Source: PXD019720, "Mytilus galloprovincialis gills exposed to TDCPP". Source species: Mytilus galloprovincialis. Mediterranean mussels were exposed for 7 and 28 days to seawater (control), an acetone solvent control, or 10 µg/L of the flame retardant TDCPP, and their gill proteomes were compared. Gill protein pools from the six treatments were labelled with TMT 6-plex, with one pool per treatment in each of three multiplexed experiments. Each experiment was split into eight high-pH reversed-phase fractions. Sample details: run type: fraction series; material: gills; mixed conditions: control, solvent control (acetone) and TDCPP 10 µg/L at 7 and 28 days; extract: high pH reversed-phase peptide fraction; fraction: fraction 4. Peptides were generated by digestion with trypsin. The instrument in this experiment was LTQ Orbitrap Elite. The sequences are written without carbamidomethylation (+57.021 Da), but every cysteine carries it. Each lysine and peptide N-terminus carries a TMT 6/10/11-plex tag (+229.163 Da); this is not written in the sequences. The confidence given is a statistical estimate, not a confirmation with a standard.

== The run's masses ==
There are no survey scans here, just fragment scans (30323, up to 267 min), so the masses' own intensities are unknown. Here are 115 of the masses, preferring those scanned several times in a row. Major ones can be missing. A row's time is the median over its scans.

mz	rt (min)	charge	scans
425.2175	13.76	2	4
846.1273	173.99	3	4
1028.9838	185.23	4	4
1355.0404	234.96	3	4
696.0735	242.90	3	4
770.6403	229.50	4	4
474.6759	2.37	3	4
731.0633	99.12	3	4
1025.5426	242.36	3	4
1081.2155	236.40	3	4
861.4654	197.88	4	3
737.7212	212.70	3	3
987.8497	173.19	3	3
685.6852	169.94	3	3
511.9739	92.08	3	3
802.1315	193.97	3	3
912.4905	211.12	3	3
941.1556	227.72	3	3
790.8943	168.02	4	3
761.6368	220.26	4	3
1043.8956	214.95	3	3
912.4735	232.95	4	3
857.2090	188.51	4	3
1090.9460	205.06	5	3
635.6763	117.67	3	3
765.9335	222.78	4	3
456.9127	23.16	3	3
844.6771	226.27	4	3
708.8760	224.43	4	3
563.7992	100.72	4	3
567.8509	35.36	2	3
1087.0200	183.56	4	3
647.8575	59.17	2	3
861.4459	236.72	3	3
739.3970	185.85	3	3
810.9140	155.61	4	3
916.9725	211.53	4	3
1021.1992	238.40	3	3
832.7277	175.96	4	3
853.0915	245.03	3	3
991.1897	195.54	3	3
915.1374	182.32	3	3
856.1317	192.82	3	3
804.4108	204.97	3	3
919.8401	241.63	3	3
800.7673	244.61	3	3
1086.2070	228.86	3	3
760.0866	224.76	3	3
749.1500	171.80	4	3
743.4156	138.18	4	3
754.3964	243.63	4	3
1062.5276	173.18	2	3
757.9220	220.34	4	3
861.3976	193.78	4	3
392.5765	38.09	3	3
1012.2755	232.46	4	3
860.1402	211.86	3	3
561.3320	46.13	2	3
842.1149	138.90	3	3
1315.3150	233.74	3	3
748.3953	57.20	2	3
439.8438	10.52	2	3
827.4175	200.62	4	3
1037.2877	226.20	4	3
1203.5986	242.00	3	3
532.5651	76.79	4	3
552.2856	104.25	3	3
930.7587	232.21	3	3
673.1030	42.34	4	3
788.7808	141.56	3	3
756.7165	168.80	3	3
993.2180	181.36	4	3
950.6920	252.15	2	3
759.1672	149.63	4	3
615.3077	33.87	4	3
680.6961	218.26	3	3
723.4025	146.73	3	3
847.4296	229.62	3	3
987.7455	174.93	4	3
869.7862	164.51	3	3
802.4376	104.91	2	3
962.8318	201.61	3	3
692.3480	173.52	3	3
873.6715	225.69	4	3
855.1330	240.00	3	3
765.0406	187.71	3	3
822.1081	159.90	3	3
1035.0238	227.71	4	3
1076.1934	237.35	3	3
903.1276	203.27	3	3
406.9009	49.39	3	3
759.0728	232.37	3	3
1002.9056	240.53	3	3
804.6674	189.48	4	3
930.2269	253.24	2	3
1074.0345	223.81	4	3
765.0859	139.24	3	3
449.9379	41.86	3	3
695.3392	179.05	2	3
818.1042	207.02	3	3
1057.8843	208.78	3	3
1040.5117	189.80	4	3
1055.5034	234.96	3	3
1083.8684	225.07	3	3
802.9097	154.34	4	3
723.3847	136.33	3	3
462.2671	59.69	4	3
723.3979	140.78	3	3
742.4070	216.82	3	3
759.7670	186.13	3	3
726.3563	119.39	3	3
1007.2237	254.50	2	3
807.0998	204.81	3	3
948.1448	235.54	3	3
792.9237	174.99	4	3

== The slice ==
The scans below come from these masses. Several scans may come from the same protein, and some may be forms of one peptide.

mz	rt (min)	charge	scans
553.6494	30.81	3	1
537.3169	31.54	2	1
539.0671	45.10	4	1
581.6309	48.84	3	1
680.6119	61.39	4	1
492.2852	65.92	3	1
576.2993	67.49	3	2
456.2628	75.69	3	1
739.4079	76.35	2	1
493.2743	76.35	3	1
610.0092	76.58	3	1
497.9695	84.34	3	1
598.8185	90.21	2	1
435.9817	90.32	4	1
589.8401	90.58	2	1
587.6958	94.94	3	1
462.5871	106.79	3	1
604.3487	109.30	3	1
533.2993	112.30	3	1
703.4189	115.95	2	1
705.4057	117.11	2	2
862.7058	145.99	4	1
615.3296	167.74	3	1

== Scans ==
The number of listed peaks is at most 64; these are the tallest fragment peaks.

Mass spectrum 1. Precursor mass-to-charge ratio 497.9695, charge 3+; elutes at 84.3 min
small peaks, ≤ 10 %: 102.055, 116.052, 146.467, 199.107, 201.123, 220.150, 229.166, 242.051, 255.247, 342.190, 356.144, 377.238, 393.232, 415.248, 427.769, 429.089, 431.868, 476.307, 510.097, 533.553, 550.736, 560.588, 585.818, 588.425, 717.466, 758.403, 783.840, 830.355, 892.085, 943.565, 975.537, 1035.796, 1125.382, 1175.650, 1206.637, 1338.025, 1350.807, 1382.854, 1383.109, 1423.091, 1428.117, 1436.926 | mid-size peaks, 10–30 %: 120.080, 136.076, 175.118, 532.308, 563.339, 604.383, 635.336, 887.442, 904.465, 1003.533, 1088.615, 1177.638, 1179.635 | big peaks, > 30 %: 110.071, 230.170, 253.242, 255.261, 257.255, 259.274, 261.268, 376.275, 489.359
Fragment assignments:
376.28 → y1 +K
489.36 → y2 +L
588.43 → y3 +V
717.47 → y4 +E
943.57 → y6 +PE
393.23 → b1 +Y
904.47 → b5
1003.53 → b6 +V
415.25 → y5-NH3++
532.31 → b2-NH3
758.40 → b4-NH3
887.44 → b5-NH3
975.54 → a6
356.14 → internal PEE
102.06 → imm. E
136.08 → imm. Y
230.17 → cleaved tag
Peptide call: YRPEEVLK
P(correct): 95%
Protein: 2'-5'-oligoadenylate synthetase (MGAL_10B089583, A0A8B6CDF9)

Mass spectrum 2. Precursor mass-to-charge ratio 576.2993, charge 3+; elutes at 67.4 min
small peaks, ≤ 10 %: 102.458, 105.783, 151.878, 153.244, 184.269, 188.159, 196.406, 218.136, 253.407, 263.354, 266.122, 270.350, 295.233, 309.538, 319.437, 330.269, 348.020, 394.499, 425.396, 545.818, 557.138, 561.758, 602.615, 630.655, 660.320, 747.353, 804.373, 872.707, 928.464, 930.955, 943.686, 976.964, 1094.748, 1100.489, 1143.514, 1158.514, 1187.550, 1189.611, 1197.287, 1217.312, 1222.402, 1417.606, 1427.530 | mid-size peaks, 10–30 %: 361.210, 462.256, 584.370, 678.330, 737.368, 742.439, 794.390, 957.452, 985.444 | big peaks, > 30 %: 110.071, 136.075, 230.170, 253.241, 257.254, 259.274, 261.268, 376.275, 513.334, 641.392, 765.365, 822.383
Fragment assignments:
376.28 → y1 +K
513.33 → y2 +H
584.37 → y3 +A
641.39 → y4 +G
742.44 → y5 +T
361.21 → b1 +M
462.26 → b2 +T
678.33 → b4 +DT
765.37 → b5 +S
822.38 → b6 +G
985.44 → b7 +Y
1143.51 → b9 +TG
660.32 → b4-H2O
747.35 → b5-H2O
804.37 → b6-H2O
737.37 → a5
794.39 → a6
957.45 → a7
266.12 → internal GAH
110.07 → imm. H
136.08 → imm. Y
230.17 → cleaved tag
Peptide call: MTDTSGYTGAHK
P(correct): 99%
Protein: Tubulin polymerization-promoting protein family member 3 (MGAL_10B070910, A0A8B6EIH5)

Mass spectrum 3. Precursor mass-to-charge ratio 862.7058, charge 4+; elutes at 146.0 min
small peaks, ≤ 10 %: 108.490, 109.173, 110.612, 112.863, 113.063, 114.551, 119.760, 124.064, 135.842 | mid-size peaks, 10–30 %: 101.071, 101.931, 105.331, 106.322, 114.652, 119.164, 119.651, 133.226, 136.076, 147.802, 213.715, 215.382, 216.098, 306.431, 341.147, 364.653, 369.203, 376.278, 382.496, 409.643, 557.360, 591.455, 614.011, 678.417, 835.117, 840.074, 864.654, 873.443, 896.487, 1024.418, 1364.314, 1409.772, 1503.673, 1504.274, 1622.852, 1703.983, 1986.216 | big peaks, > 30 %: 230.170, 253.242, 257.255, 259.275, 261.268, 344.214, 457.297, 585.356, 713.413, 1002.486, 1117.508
Fragment assignments:
376.28 → y1 +K
1703.98 → y11
344.21 → b1 +N
457.30 → b2 +L
585.36 → b3 +Q
713.41 → b4 +Q
873.44 → b5 +C
1002.49 → b6 +E
1117.51 → b7 +D
1503.67 → b11
557.36 → a3
101.07 → imm. Q
230.17 → cleaved tag
Peptide call: NLQQCEDNNTGIQTQLDAVKDEVK
P(correct): 90%
Protein: Uncharacterized protein (MGAL_10B064782, A0A8B6HDP9)

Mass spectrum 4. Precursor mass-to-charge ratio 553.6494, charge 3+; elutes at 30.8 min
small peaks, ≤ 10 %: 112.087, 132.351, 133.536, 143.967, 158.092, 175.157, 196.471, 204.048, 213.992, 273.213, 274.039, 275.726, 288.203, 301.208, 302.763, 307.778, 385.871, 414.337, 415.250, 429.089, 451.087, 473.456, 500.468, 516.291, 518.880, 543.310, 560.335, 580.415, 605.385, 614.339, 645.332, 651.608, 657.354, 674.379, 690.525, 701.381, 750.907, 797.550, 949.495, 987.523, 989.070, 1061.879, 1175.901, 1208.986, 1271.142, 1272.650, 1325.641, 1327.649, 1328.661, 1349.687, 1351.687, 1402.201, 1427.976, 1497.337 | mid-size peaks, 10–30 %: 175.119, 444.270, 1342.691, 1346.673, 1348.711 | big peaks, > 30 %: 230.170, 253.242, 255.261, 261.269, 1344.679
Fragment assignments:
175.12 → y1 +R
288.20 → y2 +I
516.29 → y4 +NN
645.33 → y5 +E
301.21 → b1 +A
415.25 → b2 +N
543.31 → b3 +Q
657.35 → b4 +N
158.09 → y1-NH3
614.34 → y8-NH3++
273.21 → a1
112.09 → imm. R-NH3
230.17 → cleaved tag
Peptide call: ANQNKENNIR
P(correct): 90%
Protein: COP9 signalosome complex subunit 7 (MGAL_10B084491, A0A8B6D2R9)

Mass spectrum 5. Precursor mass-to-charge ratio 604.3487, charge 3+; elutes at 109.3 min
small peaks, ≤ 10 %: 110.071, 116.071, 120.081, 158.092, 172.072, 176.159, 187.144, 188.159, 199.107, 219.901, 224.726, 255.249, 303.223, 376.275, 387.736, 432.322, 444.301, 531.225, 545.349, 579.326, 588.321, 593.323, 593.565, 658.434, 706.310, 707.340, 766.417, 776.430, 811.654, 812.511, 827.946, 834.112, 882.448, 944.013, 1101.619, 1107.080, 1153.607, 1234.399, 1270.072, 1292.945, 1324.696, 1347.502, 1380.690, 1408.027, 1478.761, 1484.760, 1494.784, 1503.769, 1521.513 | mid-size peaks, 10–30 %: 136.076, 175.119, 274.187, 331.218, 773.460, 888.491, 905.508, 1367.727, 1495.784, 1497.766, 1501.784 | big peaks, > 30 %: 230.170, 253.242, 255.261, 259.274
Fragment assignments:
175.12 → y1 +R
274.19 → y2 +V
1153.61 → y7
1367.73 → y9 +TL
331.22 → b1 +T
444.30 → b2 +L
545.35 → b3 +T
658.43 → b4 +L
773.46 → b5 +D
888.49 → b6 +D
158.09 → y1-NH3
303.22 → a1
588.32 → internal DDK
136.08 → imm. Y
230.17 → cleaved tag
Peptide call: TLTLDDKYEVR
P(correct): 99%
Protein: Pre-mRNA-processing factor 19 (MGAL_10B061151, A0A8B6DEU6)

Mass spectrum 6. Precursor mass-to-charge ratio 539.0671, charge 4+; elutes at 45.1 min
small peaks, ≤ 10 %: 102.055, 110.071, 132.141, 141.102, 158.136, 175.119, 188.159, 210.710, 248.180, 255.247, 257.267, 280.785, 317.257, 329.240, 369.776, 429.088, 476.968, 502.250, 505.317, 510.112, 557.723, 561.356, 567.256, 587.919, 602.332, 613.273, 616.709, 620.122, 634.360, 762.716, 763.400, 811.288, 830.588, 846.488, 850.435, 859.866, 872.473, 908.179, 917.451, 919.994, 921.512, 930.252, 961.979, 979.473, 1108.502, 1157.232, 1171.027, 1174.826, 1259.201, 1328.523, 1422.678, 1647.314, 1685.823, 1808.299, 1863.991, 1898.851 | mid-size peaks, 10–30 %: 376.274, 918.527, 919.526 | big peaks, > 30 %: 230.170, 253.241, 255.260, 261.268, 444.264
Fragment assignments:
376.27 → y1 +K
505.32 → y2 +E
634.36 → y3 +E
763.40 → y4 +E
850.44 → y5 +S
979.47 → y6 +E
102.06 → imm. E
230.17 → cleaved tag
Peptide call: KTKEESEEEK
P(correct): 90%
Protein: Poly [ADP-ribose] polymerase (MGAL_10B060864, A0A8B6H758)

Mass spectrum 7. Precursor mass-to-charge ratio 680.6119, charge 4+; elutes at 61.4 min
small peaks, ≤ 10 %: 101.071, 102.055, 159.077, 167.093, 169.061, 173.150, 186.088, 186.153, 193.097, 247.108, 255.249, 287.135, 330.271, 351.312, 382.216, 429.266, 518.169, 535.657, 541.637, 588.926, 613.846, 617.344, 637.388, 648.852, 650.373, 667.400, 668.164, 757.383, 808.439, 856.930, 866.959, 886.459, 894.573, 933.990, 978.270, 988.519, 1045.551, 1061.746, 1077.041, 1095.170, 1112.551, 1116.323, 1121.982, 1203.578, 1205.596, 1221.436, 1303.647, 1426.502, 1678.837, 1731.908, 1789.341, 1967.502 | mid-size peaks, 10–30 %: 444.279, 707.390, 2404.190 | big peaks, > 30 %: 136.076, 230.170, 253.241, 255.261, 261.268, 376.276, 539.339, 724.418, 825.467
Fragment assignments:
376.28 → y1 +K
539.34 → y2 +Y
667.40 → y3 +Q
724.42 → y4 +G
825.47 → y5 +T
1045.55 → y7 +GY
429.27 → b3 +GAA
886.46 → b7
1731.91 → b13
650.37 → y3-NH3
707.39 → y4-NH3
808.44 → y5-NH3
613.85 → b8-NH3++
287.14 → internal TGQ
101.07 → imm. Q
102.06 → imm. E
136.08 → imm. Y
230.17 → cleaved tag
Peptide call: GAAGREDKSENTGYTGQYK
P(correct): 99%
Protein: Tubulin polymerization-promoting protein family member 3 (MGAL_10B070910, A0A8B6EIH5)

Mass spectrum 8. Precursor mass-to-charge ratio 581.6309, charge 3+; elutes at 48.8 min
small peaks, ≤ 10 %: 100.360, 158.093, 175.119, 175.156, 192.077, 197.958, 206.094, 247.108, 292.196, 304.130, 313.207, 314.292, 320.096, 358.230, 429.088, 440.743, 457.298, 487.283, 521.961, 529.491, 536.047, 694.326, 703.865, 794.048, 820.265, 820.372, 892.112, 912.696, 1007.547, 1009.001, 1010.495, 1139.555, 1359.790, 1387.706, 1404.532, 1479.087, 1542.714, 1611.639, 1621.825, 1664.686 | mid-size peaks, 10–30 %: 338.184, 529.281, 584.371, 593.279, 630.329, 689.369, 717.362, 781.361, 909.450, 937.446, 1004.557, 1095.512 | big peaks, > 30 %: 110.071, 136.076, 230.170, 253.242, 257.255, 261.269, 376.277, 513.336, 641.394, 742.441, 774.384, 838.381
Relative to scan 2, this peptide measures about 15.99 Da heavier. Shared peaks include that scan's y1, y2, y3, y4 and y5. Moved by the same mass: scan 2's b4 to 694.33, b5 to 781.36, b6 to 838.38.
Fragment assignments:
376.28 → y1 +K
513.34 → y2 +H
584.37 → y3 +A
641.39 → y4 +G
742.44 → y5 +T
593.28 → b3 +M(ox)TD
694.33 → b4 +T
781.36 → b5 +S
838.38 → b6 +G
529.28 → b3-CH4SO
630.33 → b4-CH4SO
717.36 → b5-CH4SO
774.38 → b6-CH4SO
820.37 → b6-H2O
937.45 → b7-CH4SO
1095.51 → b9-CH4SO
110.07 → imm. H
136.08 → imm. Y
230.17 → cleaved tag
Peptide call: M(ox)TDTSGYTGAHK
P(correct): 99%
Protein: Tubulin polymerization-promoting protein family member 3 (MGAL_10B070910, A0A8B6EIH5)

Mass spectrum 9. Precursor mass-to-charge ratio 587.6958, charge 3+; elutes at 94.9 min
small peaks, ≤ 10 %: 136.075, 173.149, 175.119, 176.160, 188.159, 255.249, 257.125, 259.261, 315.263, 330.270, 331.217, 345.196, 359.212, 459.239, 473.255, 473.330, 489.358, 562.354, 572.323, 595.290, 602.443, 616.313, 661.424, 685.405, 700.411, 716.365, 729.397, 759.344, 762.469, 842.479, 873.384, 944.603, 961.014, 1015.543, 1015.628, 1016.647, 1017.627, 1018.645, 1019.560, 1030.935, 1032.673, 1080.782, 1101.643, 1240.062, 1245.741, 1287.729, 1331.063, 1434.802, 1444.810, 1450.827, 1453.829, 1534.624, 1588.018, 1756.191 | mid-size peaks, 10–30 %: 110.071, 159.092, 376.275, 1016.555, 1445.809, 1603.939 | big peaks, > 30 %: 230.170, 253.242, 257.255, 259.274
Fragment assignments:
376.28 → y1 +K
1032.67 → y5
359.21 → b1 +E
616.31 → b4 +GAE
729.40 → b5 +L
842.48 → b6 +L
331.22 → a1
230.17 → cleaved tag
Peptide call: EGAELLGKEK
P(correct): 70%
Alternative assignments: anything else - 30%
Protein: a variant or close relative of Uncharacterized protein (MGAL_10B086790, A0A8B6C5U0), if the peptide is right

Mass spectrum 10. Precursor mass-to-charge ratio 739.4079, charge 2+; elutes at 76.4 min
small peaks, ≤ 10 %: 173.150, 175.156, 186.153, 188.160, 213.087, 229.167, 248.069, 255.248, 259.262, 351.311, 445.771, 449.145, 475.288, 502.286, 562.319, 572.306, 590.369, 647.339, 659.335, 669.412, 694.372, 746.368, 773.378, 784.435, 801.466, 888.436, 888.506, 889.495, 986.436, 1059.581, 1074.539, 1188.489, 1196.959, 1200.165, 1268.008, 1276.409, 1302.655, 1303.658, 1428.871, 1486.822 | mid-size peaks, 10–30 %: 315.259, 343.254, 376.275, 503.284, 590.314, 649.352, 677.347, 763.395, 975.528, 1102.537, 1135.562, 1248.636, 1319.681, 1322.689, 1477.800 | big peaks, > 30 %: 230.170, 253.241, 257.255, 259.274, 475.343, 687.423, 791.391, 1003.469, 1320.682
Fragment assignments:
376.28 → y1 +K
475.34 → y2 +V
590.37 → y3 +D
687.42 → y4 +P
801.47 → y5 +N
888.51 → y6 +S
975.53 → y7 +S
1135.56 → y8 +C
343.25 → b1 +I
503.28 → b2 +C
590.31 → b3 +S
677.35 → b4 +S
791.39 → b5 +N
888.44 → b6 +P
1003.47 → b7 +D
1102.54 → b8 +V
669.41 → y4-H2O
784.44 → y5-NH3
572.31 → b3-H2O
659.34 → b4-H2O
773.38 → b5-H2O
986.44 → b7-NH3
315.26 → a1
475.29 → a2
562.32 → a3
649.35 → a4
763.40 → a5
1074.54 → a8
1477.80 → prec
213.09 → internal PD
248.07 → internal CS
449.15 → internal CSSN
230.17 → cleaved tag
Peptide call: ICSSNPDVK
P(correct): 99%
Protein: Tubulin polymerization-promoting protein family member 3 (MGAL_10B070910, A0A8B6EIH5)

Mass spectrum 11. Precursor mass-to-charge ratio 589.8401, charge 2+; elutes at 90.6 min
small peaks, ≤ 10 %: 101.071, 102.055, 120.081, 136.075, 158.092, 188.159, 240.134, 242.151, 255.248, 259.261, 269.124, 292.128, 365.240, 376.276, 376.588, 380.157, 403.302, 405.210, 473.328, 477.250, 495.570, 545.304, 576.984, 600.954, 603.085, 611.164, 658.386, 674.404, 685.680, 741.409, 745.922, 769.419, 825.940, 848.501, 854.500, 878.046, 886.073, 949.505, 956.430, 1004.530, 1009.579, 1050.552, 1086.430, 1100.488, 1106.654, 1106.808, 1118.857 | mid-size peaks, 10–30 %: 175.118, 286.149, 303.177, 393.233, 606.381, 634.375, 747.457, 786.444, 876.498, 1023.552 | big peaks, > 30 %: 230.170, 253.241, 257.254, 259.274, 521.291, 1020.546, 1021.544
Fragment assignments:
175.12 → y1 +R
303.18 → y2 +Q
545.30 → y4 +IE
658.39 → y5 +L
786.44 → y6 +Q
393.23 → b1 +Y
521.29 → b2 +Q
634.38 → b3 +L
747.46 → b4 +I
876.50 → b5 +E
158.09 → y1-NH3
286.15 → y2-NH3
769.42 → y6-NH3
365.24 → a1
606.38 → a3
848.50 → a5
101.07 → imm. Q
102.06 → imm. E
136.08 → imm. Y
230.17 → cleaved tag
Peptide call: YQLIEQR
P(correct): 99%
Protein: Uncharacterized protein (MGAL_10B064782, A0A8B6HDP9)

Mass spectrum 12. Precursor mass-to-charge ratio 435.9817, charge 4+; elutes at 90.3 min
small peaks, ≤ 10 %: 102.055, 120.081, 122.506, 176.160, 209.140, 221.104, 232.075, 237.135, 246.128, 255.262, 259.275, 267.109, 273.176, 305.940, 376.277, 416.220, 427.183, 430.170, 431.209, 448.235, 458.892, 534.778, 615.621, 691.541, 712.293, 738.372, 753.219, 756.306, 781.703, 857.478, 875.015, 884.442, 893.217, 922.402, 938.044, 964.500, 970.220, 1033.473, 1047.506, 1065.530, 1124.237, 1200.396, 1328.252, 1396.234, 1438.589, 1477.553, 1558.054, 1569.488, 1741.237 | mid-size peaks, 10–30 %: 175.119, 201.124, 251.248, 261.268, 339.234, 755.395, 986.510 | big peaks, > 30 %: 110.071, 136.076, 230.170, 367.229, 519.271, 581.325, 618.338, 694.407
Fragment assignments:
175.12 → y1 +R
448.24 → y3 +CL
519.27 → y4 +A
618.34 → y5 +V
755.40 → y6 +H
884.44 → y7 +E
1047.51 → y8 +Y
367.23 → b1 +H
581.33 → b3 +VD
694.41 → b4 +I
857.48 → b5 +Y
986.51 → b6 +E
431.21 → y3-NH3
738.37 → y6-NH3
339.23 → a1
209.14 → internal HV-CO
232.08 → internal AC
237.14 → internal HV
267.11 → internal EH
430.17 → internal YEH
102.06 → imm. E
110.07 → imm. H
136.08 → imm. Y
230.17 → cleaved tag
Peptide call: HVDIYEHVACLR
P(correct): 99%
Protein: Enolase 4 (MGAL_10B090922, A0A8B6H7U9)

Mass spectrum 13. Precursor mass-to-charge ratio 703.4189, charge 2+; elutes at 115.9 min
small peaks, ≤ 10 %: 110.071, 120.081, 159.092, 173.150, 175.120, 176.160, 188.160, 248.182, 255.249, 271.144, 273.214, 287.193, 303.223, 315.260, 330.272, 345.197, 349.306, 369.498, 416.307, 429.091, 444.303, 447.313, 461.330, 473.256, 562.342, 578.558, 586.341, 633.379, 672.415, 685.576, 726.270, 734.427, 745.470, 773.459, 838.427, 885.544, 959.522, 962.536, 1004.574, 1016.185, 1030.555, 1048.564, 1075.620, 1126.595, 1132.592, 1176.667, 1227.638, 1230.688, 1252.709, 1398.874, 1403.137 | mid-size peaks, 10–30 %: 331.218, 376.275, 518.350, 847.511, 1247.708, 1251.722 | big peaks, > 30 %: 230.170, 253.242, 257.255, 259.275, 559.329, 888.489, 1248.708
Fragment assignments:
376.28 → y1 +K
447.31 → y2 +A
518.35 → y3 +A
633.38 → y4 +N(deam)
734.43 → y5 +T
847.51 → y6 +L
962.54 → y7 +D
1075.62 → y8 +L
331.22 → b1 +T
444.30 → b2 +L
559.33 → b3 +D
672.42 → b4 +L
773.46 → b5 +T
888.49 → b6 +N(deam)
959.52 → b7 +A
1030.56 → b8 +A
473.26 → y7-NH3++
303.22 → a1
416.31 → a2
745.47 → a5
230.17 → cleaved tag
Peptide call: TLDLTN(deam)AAK
P(correct): 99%
Protein: Tubulin polymerization-promoting protein family member 3 (MGAL_10B070910, A0A8B6EIH5)

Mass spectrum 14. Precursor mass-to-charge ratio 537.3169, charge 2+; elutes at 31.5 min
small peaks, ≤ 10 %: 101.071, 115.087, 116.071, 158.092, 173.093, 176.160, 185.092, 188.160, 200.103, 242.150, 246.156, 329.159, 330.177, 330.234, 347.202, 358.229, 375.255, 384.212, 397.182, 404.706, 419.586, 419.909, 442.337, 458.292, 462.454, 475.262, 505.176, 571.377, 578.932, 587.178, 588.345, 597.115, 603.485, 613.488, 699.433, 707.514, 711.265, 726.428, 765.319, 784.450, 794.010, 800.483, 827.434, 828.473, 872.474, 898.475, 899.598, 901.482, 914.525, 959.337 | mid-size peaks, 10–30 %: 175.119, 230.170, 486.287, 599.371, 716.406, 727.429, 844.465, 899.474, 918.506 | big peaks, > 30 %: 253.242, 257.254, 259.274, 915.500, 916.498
Fragment assignments:
175.12 → y1 +R
246.16 → y2 +A
347.20 → y3 +T
475.26 → y4 +Q
588.35 → y5 +L
716.41 → y6 +Q
358.23 → b1 +Q
486.29 → b2 +Q
599.37 → b3 +L
727.43 → b4 +Q
828.47 → b5 +T
158.09 → y1-NH3
330.18 → y3-NH3
330.23 → a1
458.29 → a2
571.38 → a3
699.43 → a4
800.48 → a5
101.07 → imm. Q
230.17 → cleaved tag
Peptide call: QQLQTAR
P(correct): 99%
Protein: Pre-mRNA-processing factor 19 (MGAL_10B061151, A0A8B6DEU6)

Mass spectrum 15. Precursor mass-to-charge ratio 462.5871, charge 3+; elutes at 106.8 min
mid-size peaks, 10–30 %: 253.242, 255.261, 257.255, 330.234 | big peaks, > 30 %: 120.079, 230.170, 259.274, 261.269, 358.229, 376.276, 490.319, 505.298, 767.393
Fragment assignments:
376.28 → y1 +K
490.32 → y2 +N
358.23 → b1 +Q
505.30 → b2 +F
767.39 → b4 +FD
330.23 → a1
120.08 → imm. F
230.17 → cleaved tag
Peptide call: QFFDENK
P(correct): 99%
Protein: thiopurine S-methyltransferase (MGAL_10B062599, A0A8B6DL36)

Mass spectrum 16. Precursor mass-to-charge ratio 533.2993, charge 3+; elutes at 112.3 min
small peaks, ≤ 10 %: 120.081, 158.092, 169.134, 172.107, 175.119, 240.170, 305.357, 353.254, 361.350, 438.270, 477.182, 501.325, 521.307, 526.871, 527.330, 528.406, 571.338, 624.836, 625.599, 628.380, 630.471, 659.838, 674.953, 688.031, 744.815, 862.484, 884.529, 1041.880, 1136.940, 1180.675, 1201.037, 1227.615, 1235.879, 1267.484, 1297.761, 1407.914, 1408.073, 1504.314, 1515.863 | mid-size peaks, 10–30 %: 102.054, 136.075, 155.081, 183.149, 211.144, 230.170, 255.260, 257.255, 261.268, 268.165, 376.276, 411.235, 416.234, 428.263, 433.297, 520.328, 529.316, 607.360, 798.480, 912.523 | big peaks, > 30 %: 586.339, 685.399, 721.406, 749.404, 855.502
Fragment assignments:
376.28 → y1 +K
433.30 → y2 +G
520.33 → y3 +S
607.36 → y4 +S
416.23 → b2 +EG
529.32 → b3 +I
586.34 → b4 +G
749.40 → b5 +Y
862.48 → b6 +L
501.33 → a3
721.41 → a5
102.05 → imm. E
136.08 → imm. Y
230.17 → cleaved tag
Peptide call: EGIGYLESSGK
P(correct): 99%
Protein: Uncharacterized protein (MGAL_10B086790, A0A8B6C5U0)

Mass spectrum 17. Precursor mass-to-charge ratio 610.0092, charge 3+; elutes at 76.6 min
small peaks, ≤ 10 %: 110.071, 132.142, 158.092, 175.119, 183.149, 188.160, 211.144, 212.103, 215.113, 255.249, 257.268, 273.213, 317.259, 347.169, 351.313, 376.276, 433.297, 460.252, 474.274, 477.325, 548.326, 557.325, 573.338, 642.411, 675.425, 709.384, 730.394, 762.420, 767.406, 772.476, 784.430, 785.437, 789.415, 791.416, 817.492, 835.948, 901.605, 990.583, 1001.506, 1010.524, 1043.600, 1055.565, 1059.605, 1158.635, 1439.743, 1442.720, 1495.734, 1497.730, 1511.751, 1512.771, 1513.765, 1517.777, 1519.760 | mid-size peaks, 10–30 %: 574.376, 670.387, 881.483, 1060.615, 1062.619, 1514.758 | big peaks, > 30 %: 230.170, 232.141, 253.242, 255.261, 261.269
Fragment assignments:
175.12 → y1 +R
232.14 → y2 +G
347.17 → y3 +D
460.25 → y4 +I
573.34 → y5 +I
670.39 → y6 +P
784.43 → y7 +N
881.48 → y8 +P
1010.52 → y9 +E
474.27 → b4++
1158.64 → b6 +PN
158.09 → y1-NH3
215.11 → y2-NH3
767.41 → y7-NH3
273.21 → a1
230.17 → cleaved tag
Peptide call: ACKEPNPIIDGR
P(correct): 99%
Protein: RRM domain-containing protein (MGAL_10B021786, A0A8B6DGQ5)

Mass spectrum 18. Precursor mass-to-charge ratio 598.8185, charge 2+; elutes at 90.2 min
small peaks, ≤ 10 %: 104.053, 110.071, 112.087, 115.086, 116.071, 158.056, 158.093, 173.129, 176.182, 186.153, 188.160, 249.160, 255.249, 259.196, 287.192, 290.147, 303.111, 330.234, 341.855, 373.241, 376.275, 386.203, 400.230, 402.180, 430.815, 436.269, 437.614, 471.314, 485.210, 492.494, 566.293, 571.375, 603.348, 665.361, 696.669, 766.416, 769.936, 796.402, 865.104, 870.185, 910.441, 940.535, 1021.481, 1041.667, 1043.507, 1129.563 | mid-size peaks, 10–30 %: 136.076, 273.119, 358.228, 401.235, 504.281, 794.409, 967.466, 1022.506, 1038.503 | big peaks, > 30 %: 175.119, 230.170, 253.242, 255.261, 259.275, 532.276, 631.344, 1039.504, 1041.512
Fragment assignments:
175.12 → y1 +R
290.15 → y2 +D
566.29 → y4 +YL
665.36 → y5 +V
796.40 → y6 +M
910.44 → y7 +N
287.19 → b1 +G
401.24 → b2 +N
532.28 → b3 +M
631.34 → b4 +V
794.41 → b5 +Y
158.09 → y1-NH3
273.12 → y2-NH3
386.20 → y3-NH3
259.20 → a1
373.24 → a2
504.28 → a3
603.35 → a4
766.42 → a5
104.05 → imm. M
112.09 → imm. R-NH3
136.08 → imm. Y
230.17 → cleaved tag
Peptide call: GNMVYLDR
P(correct): 99%
Protein: Uncharacterized protein (MGAL_10B025309, A0A8B6GM70)

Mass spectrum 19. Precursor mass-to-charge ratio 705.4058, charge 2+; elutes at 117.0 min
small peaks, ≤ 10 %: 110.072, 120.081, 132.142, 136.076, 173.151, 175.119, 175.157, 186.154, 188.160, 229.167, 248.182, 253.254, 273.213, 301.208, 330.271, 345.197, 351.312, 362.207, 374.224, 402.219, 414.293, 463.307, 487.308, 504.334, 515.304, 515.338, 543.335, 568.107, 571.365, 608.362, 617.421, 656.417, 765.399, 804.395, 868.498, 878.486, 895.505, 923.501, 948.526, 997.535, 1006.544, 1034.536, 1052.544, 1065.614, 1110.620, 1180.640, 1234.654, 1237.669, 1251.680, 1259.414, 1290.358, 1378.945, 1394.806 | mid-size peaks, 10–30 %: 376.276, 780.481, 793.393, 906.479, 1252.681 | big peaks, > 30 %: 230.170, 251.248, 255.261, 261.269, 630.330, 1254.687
Fragment assignments:
376.28 → y1 +K
504.33 → y2 +Q
617.42 → y3 +L
780.48 → y4 +Y
895.51 → y5 +D
1065.61 → y7 +GI
345.20 → b1 +D
402.22 → b2 +G
515.30 → b3 +I
630.33 → b4 +D
793.39 → b5 +Y
906.48 → b6 +L
1034.54 → b7 +Q
878.49 → y5-NH3
374.22 → a2
487.31 → a3
765.40 → a5
1006.54 → a7
136.08 → imm. Y
230.17 → cleaved tag
Peptide call: DGIDYLQK
P(correct): 98%
Protein: DNA-(apurinic or apyrimidinic site) endonuclease (MGAL_10B004825, A0A8B6E5F8)

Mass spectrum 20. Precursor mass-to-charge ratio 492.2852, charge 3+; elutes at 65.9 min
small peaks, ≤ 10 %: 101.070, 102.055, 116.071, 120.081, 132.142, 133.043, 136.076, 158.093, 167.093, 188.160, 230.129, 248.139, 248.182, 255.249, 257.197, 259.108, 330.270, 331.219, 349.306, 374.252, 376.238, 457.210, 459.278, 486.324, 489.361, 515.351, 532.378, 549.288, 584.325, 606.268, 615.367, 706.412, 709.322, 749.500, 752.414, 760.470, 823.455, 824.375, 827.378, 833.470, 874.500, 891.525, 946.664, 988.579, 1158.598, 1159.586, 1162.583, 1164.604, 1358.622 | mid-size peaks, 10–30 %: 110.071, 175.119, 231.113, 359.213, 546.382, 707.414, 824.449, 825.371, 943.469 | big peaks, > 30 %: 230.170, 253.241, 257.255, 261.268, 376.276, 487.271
Fragment assignments:
175.12 → y1 +R
532.38 → y2 +K
891.53 → y5 +PFD
988.58 → y6 +P
359.21 → b1 +E
487.27 → b2 +Q
584.33 → b3 +P
943.47 → b6 +PFD
158.09 → y1-NH3
515.35 → y2-NH3
874.50 → y5-NH3
331.22 → a1
459.28 → a2
101.07 → imm. Q
102.06 → imm. E
120.08 → imm. F
230.17 → cleaved tag
Peptide call: EQPPFDKR
P(correct): 98%
Protein: Afadin (MGAL_10B075849, A0A8B6HJJ4)

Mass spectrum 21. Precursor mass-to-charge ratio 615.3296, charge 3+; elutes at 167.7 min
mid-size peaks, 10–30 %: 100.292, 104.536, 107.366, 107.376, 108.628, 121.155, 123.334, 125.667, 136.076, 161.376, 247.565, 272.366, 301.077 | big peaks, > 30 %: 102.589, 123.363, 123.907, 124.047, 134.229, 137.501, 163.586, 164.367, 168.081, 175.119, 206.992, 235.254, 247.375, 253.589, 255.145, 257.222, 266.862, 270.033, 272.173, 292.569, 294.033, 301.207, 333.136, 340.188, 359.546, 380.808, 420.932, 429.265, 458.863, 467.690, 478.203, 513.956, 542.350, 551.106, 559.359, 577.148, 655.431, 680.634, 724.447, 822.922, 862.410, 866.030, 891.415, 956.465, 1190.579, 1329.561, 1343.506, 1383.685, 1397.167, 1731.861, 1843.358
Fragment assignments:
175.12 → y1 +R
272.17 → y2 +P
891.42 → y7
301.21 → b1 +A
429.27 → b2 +Q
542.35 → b3 +I
655.43 → b4 +L
255.15 → y2-NH3
724.45 → b5-H2O
Peptide call: AQILSNPFDDIEPR
P(correct): 85%
Alternative assignments: anything else - 15%
Protein: Spliceosome-associated protein CWC27 homolog (MGAL_10B035785, A0A8B6HQH6)

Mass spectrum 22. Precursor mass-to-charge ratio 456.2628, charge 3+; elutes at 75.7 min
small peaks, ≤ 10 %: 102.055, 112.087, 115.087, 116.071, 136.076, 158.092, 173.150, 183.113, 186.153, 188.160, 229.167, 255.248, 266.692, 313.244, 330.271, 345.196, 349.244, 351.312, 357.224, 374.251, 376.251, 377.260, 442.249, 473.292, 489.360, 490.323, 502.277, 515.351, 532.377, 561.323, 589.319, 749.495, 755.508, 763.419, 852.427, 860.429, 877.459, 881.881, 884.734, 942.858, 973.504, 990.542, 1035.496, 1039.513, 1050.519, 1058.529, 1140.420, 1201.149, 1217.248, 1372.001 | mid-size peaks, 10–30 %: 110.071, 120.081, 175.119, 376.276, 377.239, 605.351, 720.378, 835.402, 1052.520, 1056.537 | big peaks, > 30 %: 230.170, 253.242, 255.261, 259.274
Fragment assignments:
175.12 → y1 +R
532.38 → y2 +K
266.69 → y2++
877.46 → y5 +DDD
990.54 → y6 +I
377.24 → b1 +F
490.32 → b2 +I
605.35 → b3 +D
720.38 → b4 +D
835.40 → b5 +D
158.09 → y1-NH3
515.35 → y2-NH3
860.43 → y5-NH3
349.24 → a1
112.09 → imm. R-NH3
120.08 → imm. F
230.17 → cleaved tag
Peptide call: FIDDDKR
P(correct): 99%
Protein: Calponin-homology (CH) domain-containing protein (MGAL_10B049291, A0A8B6DES3)

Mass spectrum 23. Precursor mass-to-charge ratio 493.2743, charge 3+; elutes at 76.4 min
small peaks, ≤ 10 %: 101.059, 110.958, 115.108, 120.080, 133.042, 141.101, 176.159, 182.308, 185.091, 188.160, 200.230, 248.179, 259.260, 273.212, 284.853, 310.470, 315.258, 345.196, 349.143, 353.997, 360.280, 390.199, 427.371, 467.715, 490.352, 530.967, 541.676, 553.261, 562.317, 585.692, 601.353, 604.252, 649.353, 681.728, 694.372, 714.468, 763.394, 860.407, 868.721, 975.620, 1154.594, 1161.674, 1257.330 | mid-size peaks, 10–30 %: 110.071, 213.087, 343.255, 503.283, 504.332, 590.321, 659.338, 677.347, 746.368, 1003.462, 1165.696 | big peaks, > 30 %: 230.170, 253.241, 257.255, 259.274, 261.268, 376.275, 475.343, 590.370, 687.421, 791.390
Same neutral mass as scan 10, at another charge and at about the same time. Shared peaks include scan 10's b3, b4, b5, b7, y1, y2, y3 and y4.
Fragment assignments:
376.28 → y1 +K
475.34 → y2 +V
590.37 → y3 +D
687.42 → y4 +P
343.26 → b1 +I
503.28 → b2 +C
590.32 → b3 +S
677.35 → b4 +S
791.39 → b5 +N
1003.46 → b7 +PD
659.34 → b4-H2O
315.26 → a1
562.32 → a3
649.35 → a4
763.39 → a5
133.04 → imm. C(cam)
230.17 → cleaved tag
Peptide call: ICSSNPDVK
P(correct): 99%
Protein: Tubulin polymerization-promoting protein family member 3 (MGAL_10B070910, A0A8B6EIH5)

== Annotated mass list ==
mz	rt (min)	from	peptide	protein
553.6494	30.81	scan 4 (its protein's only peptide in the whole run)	ANQNKENNIR	COP9 signalosome complex subunit 7 (A0A8B6D2R9) (rests on one peptide)
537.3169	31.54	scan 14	QQLQTAR	Pre-mRNA-processing factor 19 (A0A8B6DEU6)
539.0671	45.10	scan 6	KTKEESEEEK	Poly [ADP-ribose] polymerase (A0A8B6H758)
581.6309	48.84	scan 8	M(ox)TDTSGYTGAHK	Tubulin polymerization-promoting protein family member 3 (A0A8B6EIH5)
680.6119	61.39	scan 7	GAAGREDKSENTGYTGQYK	Tubulin polymerization-promoting protein family member 3 (A0A8B6EIH5)
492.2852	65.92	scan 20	EQPPFDKR	Afadin (A0A8B6HJJ4)
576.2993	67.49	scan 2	MTDTSGYTGAHK	Tubulin polymerization-promoting protein family member 3 (A0A8B6EIH5)
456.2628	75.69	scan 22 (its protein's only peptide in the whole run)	FIDDDKR	Calponin-homology (CH) domain-containing protein (A0A8B6DES3) (rests on one peptide)
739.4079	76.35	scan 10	ICSSNPDVK	Tubulin polymerization-promoting protein family member 3 (A0A8B6EIH5)
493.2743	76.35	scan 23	ICSSNPDVK	Tubulin polymerization-promoting protein family member 3 (A0A8B6EIH5)
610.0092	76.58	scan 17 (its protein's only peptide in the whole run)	ACKEPNPIIDGR	RRM domain-containing protein (A0A8B6DGQ5) (rests on one peptide)
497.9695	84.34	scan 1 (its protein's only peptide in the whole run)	YRPEEVLK	2'-5'-oligoadenylate synthetase (A0A8B6CDF9) (rests on one peptide)
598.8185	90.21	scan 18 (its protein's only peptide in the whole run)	GNMVYLDR	Uncharacterized protein (A0A8B6GM70) (rests on one peptide)
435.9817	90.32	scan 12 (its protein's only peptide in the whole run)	HVDIYEHVACLR	Enolase 4 (A0A8B6H7U9) (rests on one peptide)
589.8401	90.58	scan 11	YQLIEQR	Uncharacterized protein (A0A8B6HDP9)
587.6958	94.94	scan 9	EGAELLGKEK (uncertain)	a variant or close relative of Uncharacterized protein (A0A8B6C5U0), if the peptide is right
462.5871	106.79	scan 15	QFFDENK	thiopurine S-methyltransferase (A0A8B6DL36)
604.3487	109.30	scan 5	TLTLDDKYEVR	Pre-mRNA-processing factor 19 (A0A8B6DEU6)
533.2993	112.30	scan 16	EGIGYLESSGK	Uncharacterized protein (A0A8B6C5U0)
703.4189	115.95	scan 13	TLDLTN(deam)AAK	Tubulin polymerization-promoting protein family member 3 (A0A8B6EIH5)
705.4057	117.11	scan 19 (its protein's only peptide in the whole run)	DGIDYLQK	DNA-(apurinic or apyrimidinic site) endonuclease (A0A8B6E5F8) (rests on one peptide)
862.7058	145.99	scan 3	NLQQCEDNNTGIQTQLDAVKDEVK	Uncharacterized protein (A0A8B6HDP9)
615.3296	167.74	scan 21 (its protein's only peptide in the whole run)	AQILSNPFDDIEPR	Spliceosome-associated protein CWC27 homolog (A0A8B6HQH6) (rests on one peptide)

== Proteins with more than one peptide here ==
- Scans 2, 7, 8, 10, 13 and 23: 4 peptides of Tubulin polymerization-promoting protein family member 3 (MGAL_10B070910, A0A8B6EIH5). These scans cover residues 69-77, 110-118, 131-142 and 153-171 of its 179 residues.
- Scans 3 and 11: 2 peptides of Uncharacterized protein (MGAL_10B064782, A0A8B6HDP9). These scans cover residues 76-82 and 117-140 of its 503 residues.
- Scans 5 and 14: 2 peptides of Pre-mRNA-processing factor 19 (MGAL_10B061151, A0A8B6DEU6). These scans cover residues 94-100 and 432-442 of its 508 residues.